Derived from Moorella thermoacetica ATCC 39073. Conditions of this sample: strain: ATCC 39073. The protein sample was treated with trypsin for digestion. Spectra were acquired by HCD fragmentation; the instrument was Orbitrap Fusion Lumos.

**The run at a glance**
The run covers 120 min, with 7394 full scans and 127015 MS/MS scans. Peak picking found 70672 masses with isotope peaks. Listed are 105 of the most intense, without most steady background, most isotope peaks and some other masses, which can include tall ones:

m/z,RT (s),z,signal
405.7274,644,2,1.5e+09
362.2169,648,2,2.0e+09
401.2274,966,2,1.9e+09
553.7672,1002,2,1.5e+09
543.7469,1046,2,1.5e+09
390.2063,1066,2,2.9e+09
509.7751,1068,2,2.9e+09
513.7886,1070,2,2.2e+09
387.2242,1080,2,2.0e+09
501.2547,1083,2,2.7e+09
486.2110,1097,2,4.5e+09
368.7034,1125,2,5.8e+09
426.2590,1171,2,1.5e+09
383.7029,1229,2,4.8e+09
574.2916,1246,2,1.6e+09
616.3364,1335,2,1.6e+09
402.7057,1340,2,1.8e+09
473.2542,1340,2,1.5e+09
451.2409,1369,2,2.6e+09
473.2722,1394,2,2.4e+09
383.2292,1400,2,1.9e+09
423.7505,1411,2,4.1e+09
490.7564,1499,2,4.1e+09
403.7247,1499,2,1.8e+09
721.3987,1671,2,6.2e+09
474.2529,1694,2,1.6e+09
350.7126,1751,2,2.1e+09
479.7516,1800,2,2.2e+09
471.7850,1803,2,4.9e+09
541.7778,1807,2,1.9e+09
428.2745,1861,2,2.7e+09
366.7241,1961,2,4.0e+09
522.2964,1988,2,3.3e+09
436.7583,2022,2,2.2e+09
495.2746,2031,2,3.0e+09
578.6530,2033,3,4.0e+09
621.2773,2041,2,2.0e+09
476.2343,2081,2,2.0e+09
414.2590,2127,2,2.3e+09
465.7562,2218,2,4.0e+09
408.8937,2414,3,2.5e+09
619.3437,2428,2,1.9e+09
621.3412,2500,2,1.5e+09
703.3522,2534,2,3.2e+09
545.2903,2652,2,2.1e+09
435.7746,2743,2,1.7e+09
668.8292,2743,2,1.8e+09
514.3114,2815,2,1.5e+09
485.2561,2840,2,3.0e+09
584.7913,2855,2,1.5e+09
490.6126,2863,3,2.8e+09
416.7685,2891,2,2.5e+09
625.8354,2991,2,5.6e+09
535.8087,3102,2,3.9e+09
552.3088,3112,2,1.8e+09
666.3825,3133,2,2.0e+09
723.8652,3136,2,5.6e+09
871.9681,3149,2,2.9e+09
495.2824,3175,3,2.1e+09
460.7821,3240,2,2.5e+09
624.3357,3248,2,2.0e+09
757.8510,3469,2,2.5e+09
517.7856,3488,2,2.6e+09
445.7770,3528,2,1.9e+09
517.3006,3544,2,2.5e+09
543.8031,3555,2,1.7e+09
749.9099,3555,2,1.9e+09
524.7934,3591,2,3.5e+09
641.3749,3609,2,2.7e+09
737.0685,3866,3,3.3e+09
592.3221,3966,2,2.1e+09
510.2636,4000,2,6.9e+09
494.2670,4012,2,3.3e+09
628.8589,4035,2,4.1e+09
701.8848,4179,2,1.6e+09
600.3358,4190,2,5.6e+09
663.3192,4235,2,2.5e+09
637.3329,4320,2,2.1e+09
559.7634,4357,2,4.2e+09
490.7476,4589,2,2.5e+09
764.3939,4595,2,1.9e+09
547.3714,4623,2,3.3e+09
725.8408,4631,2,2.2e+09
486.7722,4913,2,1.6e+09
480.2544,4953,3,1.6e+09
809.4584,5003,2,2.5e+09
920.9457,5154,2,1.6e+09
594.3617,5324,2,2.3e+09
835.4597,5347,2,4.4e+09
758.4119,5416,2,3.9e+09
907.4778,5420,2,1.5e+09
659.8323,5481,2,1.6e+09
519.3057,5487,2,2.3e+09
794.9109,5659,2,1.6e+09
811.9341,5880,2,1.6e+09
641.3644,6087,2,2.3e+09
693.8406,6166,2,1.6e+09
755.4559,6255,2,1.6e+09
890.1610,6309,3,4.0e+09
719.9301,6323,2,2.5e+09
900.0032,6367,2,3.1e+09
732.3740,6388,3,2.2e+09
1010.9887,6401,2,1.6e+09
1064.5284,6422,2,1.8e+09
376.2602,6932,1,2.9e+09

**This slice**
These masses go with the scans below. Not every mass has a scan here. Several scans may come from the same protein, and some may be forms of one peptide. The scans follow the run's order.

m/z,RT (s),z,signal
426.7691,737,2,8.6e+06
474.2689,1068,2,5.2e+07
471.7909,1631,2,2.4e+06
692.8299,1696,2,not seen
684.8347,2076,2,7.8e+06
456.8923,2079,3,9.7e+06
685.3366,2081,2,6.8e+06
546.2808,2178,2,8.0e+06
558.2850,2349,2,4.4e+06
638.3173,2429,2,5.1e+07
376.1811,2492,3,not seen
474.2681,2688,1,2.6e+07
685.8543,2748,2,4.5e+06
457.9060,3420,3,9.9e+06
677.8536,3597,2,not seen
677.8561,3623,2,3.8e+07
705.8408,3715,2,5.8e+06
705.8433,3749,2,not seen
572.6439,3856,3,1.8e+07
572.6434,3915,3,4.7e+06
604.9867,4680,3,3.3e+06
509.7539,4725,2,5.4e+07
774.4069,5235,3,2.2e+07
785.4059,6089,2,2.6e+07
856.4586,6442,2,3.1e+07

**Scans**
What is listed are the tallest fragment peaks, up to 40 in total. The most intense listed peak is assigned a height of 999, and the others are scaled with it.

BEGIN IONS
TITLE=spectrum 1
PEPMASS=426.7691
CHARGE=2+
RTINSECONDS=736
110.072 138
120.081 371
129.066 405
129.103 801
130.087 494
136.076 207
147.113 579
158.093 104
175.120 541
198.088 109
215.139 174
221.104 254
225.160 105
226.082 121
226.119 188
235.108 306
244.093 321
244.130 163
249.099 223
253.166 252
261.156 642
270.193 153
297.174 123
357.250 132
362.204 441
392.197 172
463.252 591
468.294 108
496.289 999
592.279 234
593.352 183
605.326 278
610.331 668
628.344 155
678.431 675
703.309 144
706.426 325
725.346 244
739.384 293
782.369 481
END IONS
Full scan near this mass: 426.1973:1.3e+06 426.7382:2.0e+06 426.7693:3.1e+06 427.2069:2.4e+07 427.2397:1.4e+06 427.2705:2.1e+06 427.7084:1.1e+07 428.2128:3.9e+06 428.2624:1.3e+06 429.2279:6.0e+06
Hits:
* IRPEPLK - 90%
Source protein: Radical SAM (Moth_2294, Q2RG58)
What each peak is: 496.289 is b4, 129.103 is y1-H2O, 678.431 is a6, 147.113 is y1, 130.087 is y1-NH3, 706.426 is b6, 253.166 is b2-NH3, 270.193 is b2, 357.250 is y3, 297.174 is b5²⁺, 468.294 is a4

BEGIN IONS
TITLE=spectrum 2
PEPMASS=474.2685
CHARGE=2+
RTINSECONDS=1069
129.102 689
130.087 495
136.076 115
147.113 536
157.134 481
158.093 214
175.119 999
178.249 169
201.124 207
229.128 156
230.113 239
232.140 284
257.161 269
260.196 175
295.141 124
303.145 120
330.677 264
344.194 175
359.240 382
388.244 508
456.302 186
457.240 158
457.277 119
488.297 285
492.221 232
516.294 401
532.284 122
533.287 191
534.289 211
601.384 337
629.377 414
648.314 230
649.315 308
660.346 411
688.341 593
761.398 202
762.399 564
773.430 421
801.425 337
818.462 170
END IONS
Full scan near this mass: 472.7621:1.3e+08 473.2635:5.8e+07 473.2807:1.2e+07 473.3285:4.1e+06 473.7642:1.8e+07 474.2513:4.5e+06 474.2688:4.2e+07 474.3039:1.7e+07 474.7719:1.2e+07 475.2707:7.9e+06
Hits:
* GDYRPVLK - 99%
Source protein: Radical SAM (Moth_2294, Q2RG58)
What each peak is: 129.102 is y1-H2O, 688.341 is b6, 147.113 is y1, 388.244 is y6²⁺, 130.087 is y1-NH3, 773.430 is a7, 660.346 is a6, 516.294 is internal-YRPV, 801.425 is b7, 492.221 is b4, 260.196 is y2, 295.141 is b5²⁺, 136.076 is Y immonium

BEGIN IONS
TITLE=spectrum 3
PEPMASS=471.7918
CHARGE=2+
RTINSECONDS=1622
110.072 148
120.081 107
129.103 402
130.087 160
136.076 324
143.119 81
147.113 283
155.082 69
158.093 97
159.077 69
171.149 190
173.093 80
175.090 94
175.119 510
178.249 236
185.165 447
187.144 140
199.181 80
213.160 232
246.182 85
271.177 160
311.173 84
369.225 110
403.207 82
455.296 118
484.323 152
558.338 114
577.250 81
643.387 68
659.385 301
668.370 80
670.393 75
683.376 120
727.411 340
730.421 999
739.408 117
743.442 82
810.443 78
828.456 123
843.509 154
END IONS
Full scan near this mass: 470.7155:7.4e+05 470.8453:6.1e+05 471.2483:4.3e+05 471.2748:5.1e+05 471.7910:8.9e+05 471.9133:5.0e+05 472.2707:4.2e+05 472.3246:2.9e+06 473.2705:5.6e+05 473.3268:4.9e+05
Hits:
* VLATAQLAR - 55%
* VLAKIGADR - 40%
Another sequence also explains some of the peaks.
Source protein: Radical SAM (Moth_2294, Q2RG58), if the peptide is right
What each peak is under the best match: 730.421 is y7, 175.119 is y1, 185.165 is a2, 659.385 is y6, 213.160 is b2, 843.509 is y8, 558.338 is y5, 158.093 is y1-NH3

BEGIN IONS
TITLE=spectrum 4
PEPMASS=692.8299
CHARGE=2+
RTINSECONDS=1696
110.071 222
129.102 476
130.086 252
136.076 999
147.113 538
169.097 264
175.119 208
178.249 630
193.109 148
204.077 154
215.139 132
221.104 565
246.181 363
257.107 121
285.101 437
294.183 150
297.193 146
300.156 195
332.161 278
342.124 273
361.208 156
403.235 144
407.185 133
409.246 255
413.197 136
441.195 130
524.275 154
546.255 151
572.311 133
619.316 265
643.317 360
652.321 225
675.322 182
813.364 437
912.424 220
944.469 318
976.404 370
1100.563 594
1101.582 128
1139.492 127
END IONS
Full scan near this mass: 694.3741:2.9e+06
Hits:
* M[+15.9949]HGVTEAAYYVK - 99%
Source protein: Radical SAM (Moth_2294, Q2RG58)
What each peak is: 136.076 is Y immonium, 1100.563 is y10, 221.104 is b2-CH4SO, 147.113 is y1, 129.102 is y1-H2O, 813.364 is b8, 285.101 is b2, 976.404 is b9, 246.181 is y2, 944.469 is y8, 342.124 is b3, 619.316 is y11²⁺, 409.246 is y3, 130.086 is y1-NH3, 110.071 is H immonium, 912.424 is b9-CH4SO, 413.197 is a4, 407.185 is b8²⁺, 572.311 is y4, 441.195 is b4, 1139.492 is b10, 257.107 is a2

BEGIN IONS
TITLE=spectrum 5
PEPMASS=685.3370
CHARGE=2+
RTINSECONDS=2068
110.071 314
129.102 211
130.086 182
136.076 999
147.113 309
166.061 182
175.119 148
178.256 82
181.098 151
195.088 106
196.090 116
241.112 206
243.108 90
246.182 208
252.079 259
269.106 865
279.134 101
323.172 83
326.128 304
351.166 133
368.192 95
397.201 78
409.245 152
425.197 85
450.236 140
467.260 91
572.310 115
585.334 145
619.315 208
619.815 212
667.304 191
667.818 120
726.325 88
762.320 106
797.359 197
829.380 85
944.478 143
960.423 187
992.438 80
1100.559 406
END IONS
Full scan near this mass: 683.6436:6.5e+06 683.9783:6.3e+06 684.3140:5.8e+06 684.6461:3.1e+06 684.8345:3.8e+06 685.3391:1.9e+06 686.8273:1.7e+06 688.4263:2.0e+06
Hits:
* MHGVTEAAYYVK with an M+1 precursor - 99%
Source protein: Radical SAM (Moth_2294, Q2RG58)
What each peak is: 136.076 is Y immonium, 269.106 is b2, 1100.559 is y10, 110.071 is H immonium, 147.113 is y1, 326.128 is b3, 619.815 is y11²⁺ M+1, 129.102 is y1-H2O, 619.315 is y11²⁺, 246.182 is y2, 241.112 is a2, 797.359 is b8, 960.423 is b9, 130.086 is y1-NH3, 409.245 is y3, 944.478 is y8, 572.310 is y4, 195.088 is internal-HG, 726.325 is b7, 425.197 is b4, 397.201 is a4

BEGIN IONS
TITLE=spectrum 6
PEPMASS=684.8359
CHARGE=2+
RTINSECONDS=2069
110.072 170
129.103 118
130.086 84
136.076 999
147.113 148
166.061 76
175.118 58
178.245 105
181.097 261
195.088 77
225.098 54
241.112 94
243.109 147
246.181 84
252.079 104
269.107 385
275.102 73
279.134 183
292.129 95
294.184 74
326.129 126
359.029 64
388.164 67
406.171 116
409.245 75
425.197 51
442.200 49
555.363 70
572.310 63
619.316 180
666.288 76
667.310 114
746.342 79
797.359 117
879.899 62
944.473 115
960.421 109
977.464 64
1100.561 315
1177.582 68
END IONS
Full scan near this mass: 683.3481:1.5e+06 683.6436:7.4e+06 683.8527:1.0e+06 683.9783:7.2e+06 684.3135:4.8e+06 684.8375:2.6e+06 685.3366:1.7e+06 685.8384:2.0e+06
Against scan 4, this peptide measures about 15.99 Da lighter. The peaks in common include that scan's y1, y2, y3, y4, y8, y10 and y11²⁺. Moved by the same mass: that scan's b2 to 269.107, b3 to 326.129, b4 to 425.197, b8 to 797.359, b9 to 960.421.
Hits:
* MHGVTEAAYYVK - 99%
Source protein: Radical SAM (Moth_2294, Q2RG58)
What each peak is: 136.076 is Y immonium, 269.107 is b2, 1100.561 is y10, 619.316 is y11²⁺, 110.072 is H immonium, 147.113 is y1, 326.129 is b3, 129.103 is y1-H2O, 797.359 is b8, 944.473 is y8, 960.421 is b9, 241.112 is a2, 246.181 is y2, 130.086 is y1-NH3, 195.088 is internal-HG, 409.245 is y3, 572.310 is y4, 425.197 is b4

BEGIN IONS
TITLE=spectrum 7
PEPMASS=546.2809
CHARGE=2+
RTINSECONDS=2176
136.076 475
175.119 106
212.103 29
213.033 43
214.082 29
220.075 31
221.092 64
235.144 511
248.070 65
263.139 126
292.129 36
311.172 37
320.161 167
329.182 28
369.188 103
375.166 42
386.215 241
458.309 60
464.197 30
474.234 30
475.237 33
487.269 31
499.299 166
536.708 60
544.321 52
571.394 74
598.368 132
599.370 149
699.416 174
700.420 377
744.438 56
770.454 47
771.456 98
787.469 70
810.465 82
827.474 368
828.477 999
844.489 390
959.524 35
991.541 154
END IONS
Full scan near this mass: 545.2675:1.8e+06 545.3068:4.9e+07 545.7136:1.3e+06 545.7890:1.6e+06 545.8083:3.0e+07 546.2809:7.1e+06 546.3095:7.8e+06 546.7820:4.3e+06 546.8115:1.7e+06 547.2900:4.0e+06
Hits:
* SC[+57.0215]GSELAIVR - 99%
Source protein: Radical SAM (Moth_2294, Q2RG58)
What each peak is: 844.489 is y8, 175.119 is y1, 571.394 is y5, 787.469 is y7, 248.070 is b2, 458.309 is y4, 220.075 is a2
Likely co-fragmented peptide: VYGATVIPNR (2+), giving 263.139 is b2, 320.161 is b3, 386.215 is y3, 499.299 is y4, 598.368 is y5, 699.416 is y6, 770.454 is y7, 827.474 is y8

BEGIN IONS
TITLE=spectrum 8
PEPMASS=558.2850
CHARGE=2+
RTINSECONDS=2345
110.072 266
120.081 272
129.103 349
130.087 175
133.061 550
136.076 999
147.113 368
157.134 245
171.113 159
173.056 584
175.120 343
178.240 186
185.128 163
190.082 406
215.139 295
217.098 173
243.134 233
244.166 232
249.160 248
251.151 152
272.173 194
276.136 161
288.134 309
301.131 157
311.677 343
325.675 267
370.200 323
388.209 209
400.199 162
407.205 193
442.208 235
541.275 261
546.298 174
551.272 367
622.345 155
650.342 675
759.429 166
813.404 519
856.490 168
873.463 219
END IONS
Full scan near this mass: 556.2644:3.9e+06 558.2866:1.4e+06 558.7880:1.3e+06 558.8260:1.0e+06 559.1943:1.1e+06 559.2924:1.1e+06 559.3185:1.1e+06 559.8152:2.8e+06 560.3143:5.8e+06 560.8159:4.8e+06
Hits:
* HLHYVYLGN - 99%
Source protein: Radical SAM (Moth_2294, Q2RG58)
What each peak is: 136.076 is Y immonium, 650.342 is b5, 173.056 is y2-NH3, 133.061 is y1, 813.404 is b6, 190.082 is y2, 551.272 is b4, 370.200 is b3-H2O, 325.675 is b5²⁺, 110.072 is H immonium, 388.209 is b3, 407.205 is b6²⁺, 400.199 is internal-HYV, 171.113 is internal-LG, 301.131 is internal-HY, 622.345 is a5, 251.151 is b2

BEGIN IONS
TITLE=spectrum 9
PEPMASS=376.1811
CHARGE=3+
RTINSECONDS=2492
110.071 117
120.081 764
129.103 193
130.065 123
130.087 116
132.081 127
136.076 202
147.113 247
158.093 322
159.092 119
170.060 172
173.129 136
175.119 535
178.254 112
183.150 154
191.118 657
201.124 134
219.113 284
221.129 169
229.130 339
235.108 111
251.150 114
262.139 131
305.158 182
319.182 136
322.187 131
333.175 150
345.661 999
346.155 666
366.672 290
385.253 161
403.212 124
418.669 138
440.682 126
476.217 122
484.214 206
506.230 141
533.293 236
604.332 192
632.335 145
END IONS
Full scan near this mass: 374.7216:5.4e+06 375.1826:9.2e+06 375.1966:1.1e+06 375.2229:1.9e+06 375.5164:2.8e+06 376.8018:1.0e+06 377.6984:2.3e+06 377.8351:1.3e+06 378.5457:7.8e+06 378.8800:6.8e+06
Hits: unidentified

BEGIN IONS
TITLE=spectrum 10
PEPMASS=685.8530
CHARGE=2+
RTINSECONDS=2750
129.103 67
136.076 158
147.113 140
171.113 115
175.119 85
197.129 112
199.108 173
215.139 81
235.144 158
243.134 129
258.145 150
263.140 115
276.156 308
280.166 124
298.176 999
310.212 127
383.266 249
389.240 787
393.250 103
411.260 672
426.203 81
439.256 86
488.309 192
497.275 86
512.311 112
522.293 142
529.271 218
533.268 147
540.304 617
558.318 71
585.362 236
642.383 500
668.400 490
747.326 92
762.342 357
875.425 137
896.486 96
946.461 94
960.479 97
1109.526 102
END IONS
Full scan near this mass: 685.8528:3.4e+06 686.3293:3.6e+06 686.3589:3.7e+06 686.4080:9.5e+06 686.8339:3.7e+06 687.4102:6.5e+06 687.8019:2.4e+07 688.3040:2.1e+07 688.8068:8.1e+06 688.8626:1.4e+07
Hits:
* LEAPPTPLETM[+15.9949]R - 90%
Source protein: Radical SAM (Moth_2294, Q2RG58)
What each peak is: 529.271 is y9²⁺, 243.134 is b2, 960.479 is y8, 896.486 is y8-CH4SO, 497.275 is y9-CH4SO²⁺, 175.119 is y1, 215.139 is a2

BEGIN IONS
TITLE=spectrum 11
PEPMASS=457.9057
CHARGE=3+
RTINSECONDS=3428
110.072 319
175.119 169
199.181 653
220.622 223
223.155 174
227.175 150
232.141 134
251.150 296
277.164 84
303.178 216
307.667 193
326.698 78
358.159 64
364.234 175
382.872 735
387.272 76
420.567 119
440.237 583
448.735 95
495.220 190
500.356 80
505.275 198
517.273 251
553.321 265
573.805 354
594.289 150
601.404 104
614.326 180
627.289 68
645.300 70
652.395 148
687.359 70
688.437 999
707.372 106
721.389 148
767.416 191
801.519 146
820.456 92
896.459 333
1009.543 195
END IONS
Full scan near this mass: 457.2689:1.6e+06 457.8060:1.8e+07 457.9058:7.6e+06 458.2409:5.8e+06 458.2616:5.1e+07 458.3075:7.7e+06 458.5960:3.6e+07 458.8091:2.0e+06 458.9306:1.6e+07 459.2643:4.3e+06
Hits:
* TGYHVSLPGLDGR - 90%
Source protein: Radical SAM (Moth_2294, Q2RG58)
What each peak is: 110.072 is H immonium, 517.273 is y5, 307.667 is y6²⁺, 614.326 is y6, 175.119 is y1, 232.141 is y2, 645.300 is b6, 627.289 is b6-H2O
Likely co-fragmented peptide: LLHLEDVLHQR (3+), giving 227.175 is b2, 303.178 is y2, 364.234 is b3, 440.237 is y3, 553.321 is y4, 721.389 is b6, 767.416 is y6, 820.456 is b7, 896.459 is y7, 1009.543 is y8

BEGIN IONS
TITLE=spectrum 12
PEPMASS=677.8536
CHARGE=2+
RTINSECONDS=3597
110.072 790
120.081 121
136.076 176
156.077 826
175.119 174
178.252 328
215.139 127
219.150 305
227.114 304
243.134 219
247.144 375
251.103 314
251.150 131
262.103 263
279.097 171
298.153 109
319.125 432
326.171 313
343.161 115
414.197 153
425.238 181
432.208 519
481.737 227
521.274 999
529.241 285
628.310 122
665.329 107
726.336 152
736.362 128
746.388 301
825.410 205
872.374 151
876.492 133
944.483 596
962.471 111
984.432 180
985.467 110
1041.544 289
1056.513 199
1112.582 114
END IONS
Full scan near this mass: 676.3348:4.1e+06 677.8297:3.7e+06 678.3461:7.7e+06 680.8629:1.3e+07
Compared with scan 10, the neutral mass is about 16.00 Da lighter. The peaks in common include scan 10's b2 and y1. Shifted by that mass, divided by the ion's charge: scan 10's y8 to 944.483, y9²⁺ to 521.274.
Hits:
* LEAPPTPLETMR - 90%
Source protein: Radical SAM (Moth_2294, Q2RG58)
What each peak is: 521.274 is y9²⁺, 944.483 is y8, 746.388 is y6, 1041.544 is y9, 243.134 is b2, 175.119 is y1, 215.139 is a2, 1112.582 is y10

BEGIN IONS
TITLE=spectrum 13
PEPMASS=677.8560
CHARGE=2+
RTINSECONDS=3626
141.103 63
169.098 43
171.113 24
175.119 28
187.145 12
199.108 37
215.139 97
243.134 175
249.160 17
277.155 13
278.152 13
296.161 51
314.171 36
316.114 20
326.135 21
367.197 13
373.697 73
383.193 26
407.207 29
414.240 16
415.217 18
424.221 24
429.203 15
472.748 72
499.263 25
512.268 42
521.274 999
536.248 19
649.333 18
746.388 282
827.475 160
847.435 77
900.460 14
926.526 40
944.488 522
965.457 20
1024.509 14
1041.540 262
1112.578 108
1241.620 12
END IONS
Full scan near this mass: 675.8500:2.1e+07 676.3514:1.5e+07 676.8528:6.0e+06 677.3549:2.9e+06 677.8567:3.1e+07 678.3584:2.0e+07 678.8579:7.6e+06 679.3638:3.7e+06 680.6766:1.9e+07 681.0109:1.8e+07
The same precursor as scan 12 and at about the same time. Recurring here: scan 12's b2, y1, y6, y8, y9, y9²⁺ and y10.
Hits:
* LEAPPTPLETMR - 99%
Source protein: Radical SAM (Moth_2294, Q2RG58)
What each peak is: 521.274 is y9²⁺, 944.488 is y8, 746.388 is y6, 1041.540 is y9, 243.134 is b2, 1112.578 is y10, 215.139 is a2, 847.435 is y7, 373.697 is y6²⁺, 472.748 is y8²⁺, 141.103 is internal-AP-CO, 296.161 is b3-H2O, 169.098 is internal-AP, 512.268 is y9-H2O²⁺, 199.108 is internal-PT, 314.171 is b3, 407.207 is y3, 175.119 is y1, 424.221 is y7²⁺, 171.113 is internal-PT-CO, 536.248 is y4, 649.333 is y5, 415.217 is y7-H2O²⁺, 1024.509 is y9-NH3, 367.197 is internal-APPT, 1241.620 is y11

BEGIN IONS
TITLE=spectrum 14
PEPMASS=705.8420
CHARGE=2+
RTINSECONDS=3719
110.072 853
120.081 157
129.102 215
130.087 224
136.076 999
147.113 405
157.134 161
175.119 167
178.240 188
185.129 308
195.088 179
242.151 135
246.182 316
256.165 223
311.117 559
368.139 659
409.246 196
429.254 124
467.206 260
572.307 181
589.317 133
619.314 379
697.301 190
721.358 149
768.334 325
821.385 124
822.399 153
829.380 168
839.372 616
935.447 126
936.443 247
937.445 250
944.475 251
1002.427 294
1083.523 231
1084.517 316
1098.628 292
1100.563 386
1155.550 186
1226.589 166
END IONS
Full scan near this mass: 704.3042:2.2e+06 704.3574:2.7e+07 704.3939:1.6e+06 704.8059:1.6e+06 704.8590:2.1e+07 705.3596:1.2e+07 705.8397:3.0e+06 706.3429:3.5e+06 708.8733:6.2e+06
Relative to scan 6, the neutral mass is about 42.01 Da heavier. Recurring here: scan 6's y1, y2, y3, y4, y8, y10 and y11²⁺. Shifted by that mass: that scan's b2 to 311.117, b3 to 368.139, b4 to 467.206, b8 to 839.372, b9 to 1002.427.
Hits:
* [+42.0106]-MHGVTEAAYYVK - 99%
Source protein: Radical SAM (Moth_2294, Q2RG58)
What each peak is: 136.076 is Y immonium, 110.072 is H immonium, 368.139 is b3, 839.372 is b8, 311.117 is b2, 147.113 is y1, 1100.563 is y10, 619.314 is y11²⁺, 768.334 is b7, 246.182 is y2, 1002.427 is b9, 467.206 is b4, 944.475 is y8, 130.087 is y1-NH3, 129.102 is y1-H2O, 409.246 is y3, 697.301 is b6, 572.307 is y4, 195.088 is internal-HG

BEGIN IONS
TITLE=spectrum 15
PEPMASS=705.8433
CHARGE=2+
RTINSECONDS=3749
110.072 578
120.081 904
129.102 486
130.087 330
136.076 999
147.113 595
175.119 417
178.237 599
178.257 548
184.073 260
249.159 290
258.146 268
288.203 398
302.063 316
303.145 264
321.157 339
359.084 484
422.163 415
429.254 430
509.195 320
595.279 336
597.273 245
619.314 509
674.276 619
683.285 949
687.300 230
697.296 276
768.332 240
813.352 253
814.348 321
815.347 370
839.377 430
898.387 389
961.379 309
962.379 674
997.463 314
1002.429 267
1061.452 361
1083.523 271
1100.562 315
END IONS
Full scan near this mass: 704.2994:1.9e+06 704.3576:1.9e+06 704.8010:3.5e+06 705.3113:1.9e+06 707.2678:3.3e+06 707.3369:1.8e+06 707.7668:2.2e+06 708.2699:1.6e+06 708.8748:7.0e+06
Same precursor as scan 14 and at about the same time. The peaks in common include scan 14's b6, b7, b8, b9, y1, y10 and y11²⁺.
Hits:
* [+42.0106]-MHGVTEAAYYVK - 99%
Source protein: Radical SAM (Moth_2294, Q2RG58)
What each peak is: 136.076 is Y immonium, 147.113 is y1, 110.072 is H immonium, 619.314 is y11²⁺, 129.102 is y1-H2O, 839.377 is b8, 130.087 is y1-NH3, 1100.562 is y10, 697.296 is b6, 1083.523 is y10-NH3, 258.146 is internal-GVT, 1002.429 is b9, 768.332 is b7

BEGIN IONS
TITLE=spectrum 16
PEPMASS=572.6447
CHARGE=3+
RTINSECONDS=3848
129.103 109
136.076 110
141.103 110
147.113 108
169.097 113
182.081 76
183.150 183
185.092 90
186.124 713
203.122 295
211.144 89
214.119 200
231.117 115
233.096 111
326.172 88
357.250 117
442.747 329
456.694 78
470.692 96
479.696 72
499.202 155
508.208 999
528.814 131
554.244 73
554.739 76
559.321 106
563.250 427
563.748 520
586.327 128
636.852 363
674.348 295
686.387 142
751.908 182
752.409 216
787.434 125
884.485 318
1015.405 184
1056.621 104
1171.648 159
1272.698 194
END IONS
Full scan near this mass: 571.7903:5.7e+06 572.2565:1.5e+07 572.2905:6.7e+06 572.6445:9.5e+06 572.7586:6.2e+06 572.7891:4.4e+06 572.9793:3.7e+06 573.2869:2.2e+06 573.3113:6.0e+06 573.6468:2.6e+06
Hits:
* NVMVTN[+0.9840]GFIRPEPLK - 99%
Source protein: Radical SAM (Moth_2294, Q2RG58)
What each peak is: 186.124 is a2, 636.852 is y11²⁺, 752.409 is y13²⁺ M+1, 214.119 is b2, 1272.698 is y11, 751.908 is y13²⁺, 1171.648 is y10, 686.387 is y12²⁺, 528.814 is y9²⁺, 586.327 is y10²⁺, 357.250 is y3, 129.103 is y1-H2O, 147.113 is y1, 1056.621 is y9

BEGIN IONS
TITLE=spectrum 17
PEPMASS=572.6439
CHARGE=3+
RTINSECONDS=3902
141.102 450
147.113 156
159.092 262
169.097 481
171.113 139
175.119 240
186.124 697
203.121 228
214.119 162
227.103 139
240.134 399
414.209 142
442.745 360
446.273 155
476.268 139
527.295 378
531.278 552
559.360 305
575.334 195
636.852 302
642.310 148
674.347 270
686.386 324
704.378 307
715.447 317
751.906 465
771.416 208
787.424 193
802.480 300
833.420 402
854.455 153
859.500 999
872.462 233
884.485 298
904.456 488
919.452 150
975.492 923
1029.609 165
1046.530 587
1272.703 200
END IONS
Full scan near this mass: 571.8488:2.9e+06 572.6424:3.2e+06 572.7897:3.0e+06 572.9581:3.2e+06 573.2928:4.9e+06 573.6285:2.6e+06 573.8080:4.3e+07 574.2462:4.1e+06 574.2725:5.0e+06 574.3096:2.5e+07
Hits:
* NVMVTN[+0.9840]GFIRPEPLK - 45%
Source protein: Radical SAM (Moth_2294, Q2RG58), if the peptide is right
What each peak is: 186.124 is a2, 751.906 is y13²⁺, 686.386 is y12²⁺, 636.852 is y11²⁺, 1272.703 is y11, 214.119 is b2, 147.113 is y1

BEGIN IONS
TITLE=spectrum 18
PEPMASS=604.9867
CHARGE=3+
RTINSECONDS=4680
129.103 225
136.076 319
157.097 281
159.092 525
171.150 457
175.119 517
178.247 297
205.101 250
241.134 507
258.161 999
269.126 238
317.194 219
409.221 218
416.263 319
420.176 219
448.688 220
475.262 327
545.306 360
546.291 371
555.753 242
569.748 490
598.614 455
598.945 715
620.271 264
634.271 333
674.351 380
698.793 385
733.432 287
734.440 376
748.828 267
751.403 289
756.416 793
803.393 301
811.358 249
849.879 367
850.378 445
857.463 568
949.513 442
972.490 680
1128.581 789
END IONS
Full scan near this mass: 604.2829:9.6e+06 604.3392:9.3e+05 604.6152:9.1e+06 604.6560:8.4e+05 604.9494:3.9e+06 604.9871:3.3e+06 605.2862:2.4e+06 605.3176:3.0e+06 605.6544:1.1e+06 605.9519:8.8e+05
Hits:
* WVATNLGVDTPLHFSR - 90%
Source protein: Radical SAM (Moth_2294, Q2RG58)
What each peak is: 258.161 is a2, 756.416 is y6, 1128.581 is y10, 972.490 is y8, 857.463 is y7, 159.092 is W immonium, 175.119 is y1, 409.221 is y3

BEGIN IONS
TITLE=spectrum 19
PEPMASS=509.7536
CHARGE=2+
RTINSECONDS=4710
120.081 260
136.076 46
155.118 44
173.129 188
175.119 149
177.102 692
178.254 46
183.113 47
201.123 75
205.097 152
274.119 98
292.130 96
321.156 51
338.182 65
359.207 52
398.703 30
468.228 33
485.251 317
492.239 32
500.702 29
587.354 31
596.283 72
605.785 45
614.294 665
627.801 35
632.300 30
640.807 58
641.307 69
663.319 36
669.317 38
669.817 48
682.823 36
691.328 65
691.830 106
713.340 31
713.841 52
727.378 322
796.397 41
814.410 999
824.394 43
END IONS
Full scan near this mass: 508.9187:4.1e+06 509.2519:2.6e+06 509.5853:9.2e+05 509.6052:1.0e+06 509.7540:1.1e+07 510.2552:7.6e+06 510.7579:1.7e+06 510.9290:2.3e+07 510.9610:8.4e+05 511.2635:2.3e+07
Hits:
* GFSLEFYR - 99%
Source protein: Radical SAM (Moth_2294, Q2RG58)
What each peak is: 814.410 is y6, 177.102 is a2, 614.294 is y4, 727.378 is y5, 485.251 is y3, 120.081 is F immonium, 173.129 is internal-SL-CO, 205.097 is b2, 175.119 is y1, 274.119 is b3-H2O, 292.130 is b3, 201.123 is internal-SL, 596.283 is y4-H2O, 338.182 is y2, 321.156 is y2-NH3, 183.113 is internal-SL-H2O, 136.076 is Y immonium, 796.397 is y6-H2O, 663.319 is b6-H2O, 468.228 is y3-NH3, 398.703 is y6-H2O²⁺

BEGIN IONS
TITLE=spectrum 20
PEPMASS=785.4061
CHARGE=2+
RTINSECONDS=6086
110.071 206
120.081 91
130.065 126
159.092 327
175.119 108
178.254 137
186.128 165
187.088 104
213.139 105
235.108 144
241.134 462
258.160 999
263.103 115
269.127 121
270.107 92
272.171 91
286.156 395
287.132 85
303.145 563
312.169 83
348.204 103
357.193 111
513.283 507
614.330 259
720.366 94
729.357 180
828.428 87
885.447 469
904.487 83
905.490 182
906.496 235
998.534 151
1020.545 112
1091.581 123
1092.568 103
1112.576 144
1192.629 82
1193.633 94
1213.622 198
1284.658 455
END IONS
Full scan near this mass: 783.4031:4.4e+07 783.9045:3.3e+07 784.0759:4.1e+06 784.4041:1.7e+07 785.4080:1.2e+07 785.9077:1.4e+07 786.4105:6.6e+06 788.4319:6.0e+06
Against scan 18, this peptide measures about 243.14 Da lighter. Moved by the same mass: that scan's y6 to 513.283 (y4 here), y7 to 614.330 (y5 here), y8 to 729.357 (y6 here), y10 to 885.447 (y8 here).
Hits:
* WVATNLGVDTPLHF - 99%
Source protein: Radical SAM (Moth_2294, Q2RG58)
What each peak is: 258.160 is a2, 303.145 is y2, 513.283 is y4, 885.447 is y8, 1284.658 is y12, 286.156 is b2, 159.092 is W immonium, 614.330 is y5, 110.071 is H immonium, 1213.622 is y11, 729.357 is y6, 998.534 is y9, 1112.576 is y10, 357.193 is b3, 348.204 is internal-PLH, 120.081 is F immonium, 828.428 is y7

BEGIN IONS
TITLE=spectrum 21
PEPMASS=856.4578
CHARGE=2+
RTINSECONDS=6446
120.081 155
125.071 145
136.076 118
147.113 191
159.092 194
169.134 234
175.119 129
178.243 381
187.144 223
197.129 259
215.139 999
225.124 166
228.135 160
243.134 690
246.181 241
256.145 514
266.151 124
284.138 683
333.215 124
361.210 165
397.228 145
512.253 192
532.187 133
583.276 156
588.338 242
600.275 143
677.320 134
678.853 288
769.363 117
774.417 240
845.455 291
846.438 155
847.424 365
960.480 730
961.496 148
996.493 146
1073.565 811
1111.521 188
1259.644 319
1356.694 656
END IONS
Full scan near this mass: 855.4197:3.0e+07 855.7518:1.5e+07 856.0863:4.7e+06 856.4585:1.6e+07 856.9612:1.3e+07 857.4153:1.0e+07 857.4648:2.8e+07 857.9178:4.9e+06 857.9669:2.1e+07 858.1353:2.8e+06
Hits:
* ELLPWIDAWNIDVK - 99%
Source protein: Radical SAM (Moth_2294, Q2RG58)
What each peak is: 215.139 is a2, 1073.565 is y9, 960.480 is y8, 243.134 is b2, 284.138 is internal-PW, 1356.694 is y11, 256.145 is internal-PW-CO, 1259.644 is y10, 845.455 is y7, 678.853 is y11²⁺, 588.338 is y5, 246.181 is y2, 774.417 is y6, 159.092 is W immonium, 512.253 is internal-PWID, 147.113 is y1, 225.124 is b2-H2O, 361.210 is y3, 228.135 is internal-NI

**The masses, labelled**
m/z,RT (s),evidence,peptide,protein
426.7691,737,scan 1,IRPEPLK,Radical SAM (Q2RG58)
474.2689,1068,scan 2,GDYRPVLK,Radical SAM (Q2RG58)
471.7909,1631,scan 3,VLATAQLAR (uncertain),"Radical SAM (Q2RG58), if the peptide is right"
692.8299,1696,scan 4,M[+15.9949]HGVTEAAYYVK,Radical SAM (Q2RG58)
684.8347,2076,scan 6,MHGVTEAAYYVK,Radical SAM (Q2RG58)
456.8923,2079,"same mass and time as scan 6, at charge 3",MHGVTEAAYYVK,Radical SAM (Q2RG58)
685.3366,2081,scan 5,MHGVTEAAYYVK with an M+1 precursor,Radical SAM (Q2RG58)
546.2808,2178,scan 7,SC[+57.0215]GSELAIVR,Radical SAM (Q2RG58)
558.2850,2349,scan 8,HLHYVYLGN,Radical SAM (Q2RG58)
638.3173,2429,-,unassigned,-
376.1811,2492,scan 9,unassigned,-
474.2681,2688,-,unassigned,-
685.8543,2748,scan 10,LEAPPTPLETM[+15.9949]R,Radical SAM (Q2RG58)
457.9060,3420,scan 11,TGYHVSLPGLDGR,Radical SAM (Q2RG58)
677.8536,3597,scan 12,LEAPPTPLETMR,Radical SAM (Q2RG58)
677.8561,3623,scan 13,LEAPPTPLETMR,Radical SAM (Q2RG58)
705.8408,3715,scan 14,[+42.0106]-MHGVTEAAYYVK,Radical SAM (Q2RG58)
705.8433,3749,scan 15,[+42.0106]-MHGVTEAAYYVK,Radical SAM (Q2RG58)
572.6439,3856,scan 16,NVMVTN[+0.9840]GFIRPEPLK,Radical SAM (Q2RG58)
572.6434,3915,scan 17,NVMVTN[+0.9840]GFIRPEPLK (only a guess),"Radical SAM (Q2RG58), if the peptide is right"
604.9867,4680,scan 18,WVATNLGVDTPLHFSR,Radical SAM (Q2RG58)
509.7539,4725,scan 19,GFSLEFYR,Radical SAM (Q2RG58)
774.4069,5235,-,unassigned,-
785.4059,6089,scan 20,WVATNLGVDTPLHF,Radical SAM (Q2RG58)
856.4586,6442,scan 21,ELLPWIDAWNIDVK,Radical SAM (Q2RG58)

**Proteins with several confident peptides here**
- Scans 1, 2, 4, 5, 6, 7, 8, 10, 11, 12, 13, 14, 15, 16, 18, 19, 20 and 21: 12 peptides of Radical SAM (Moth_2294, Q2RG58). These scans cover residues 1-12, 152-188, 193-200, 235-250, 257-268, 277-285, 307-319 and 323-332 of its 332 residues. Scans 3 and 17 may belong here too.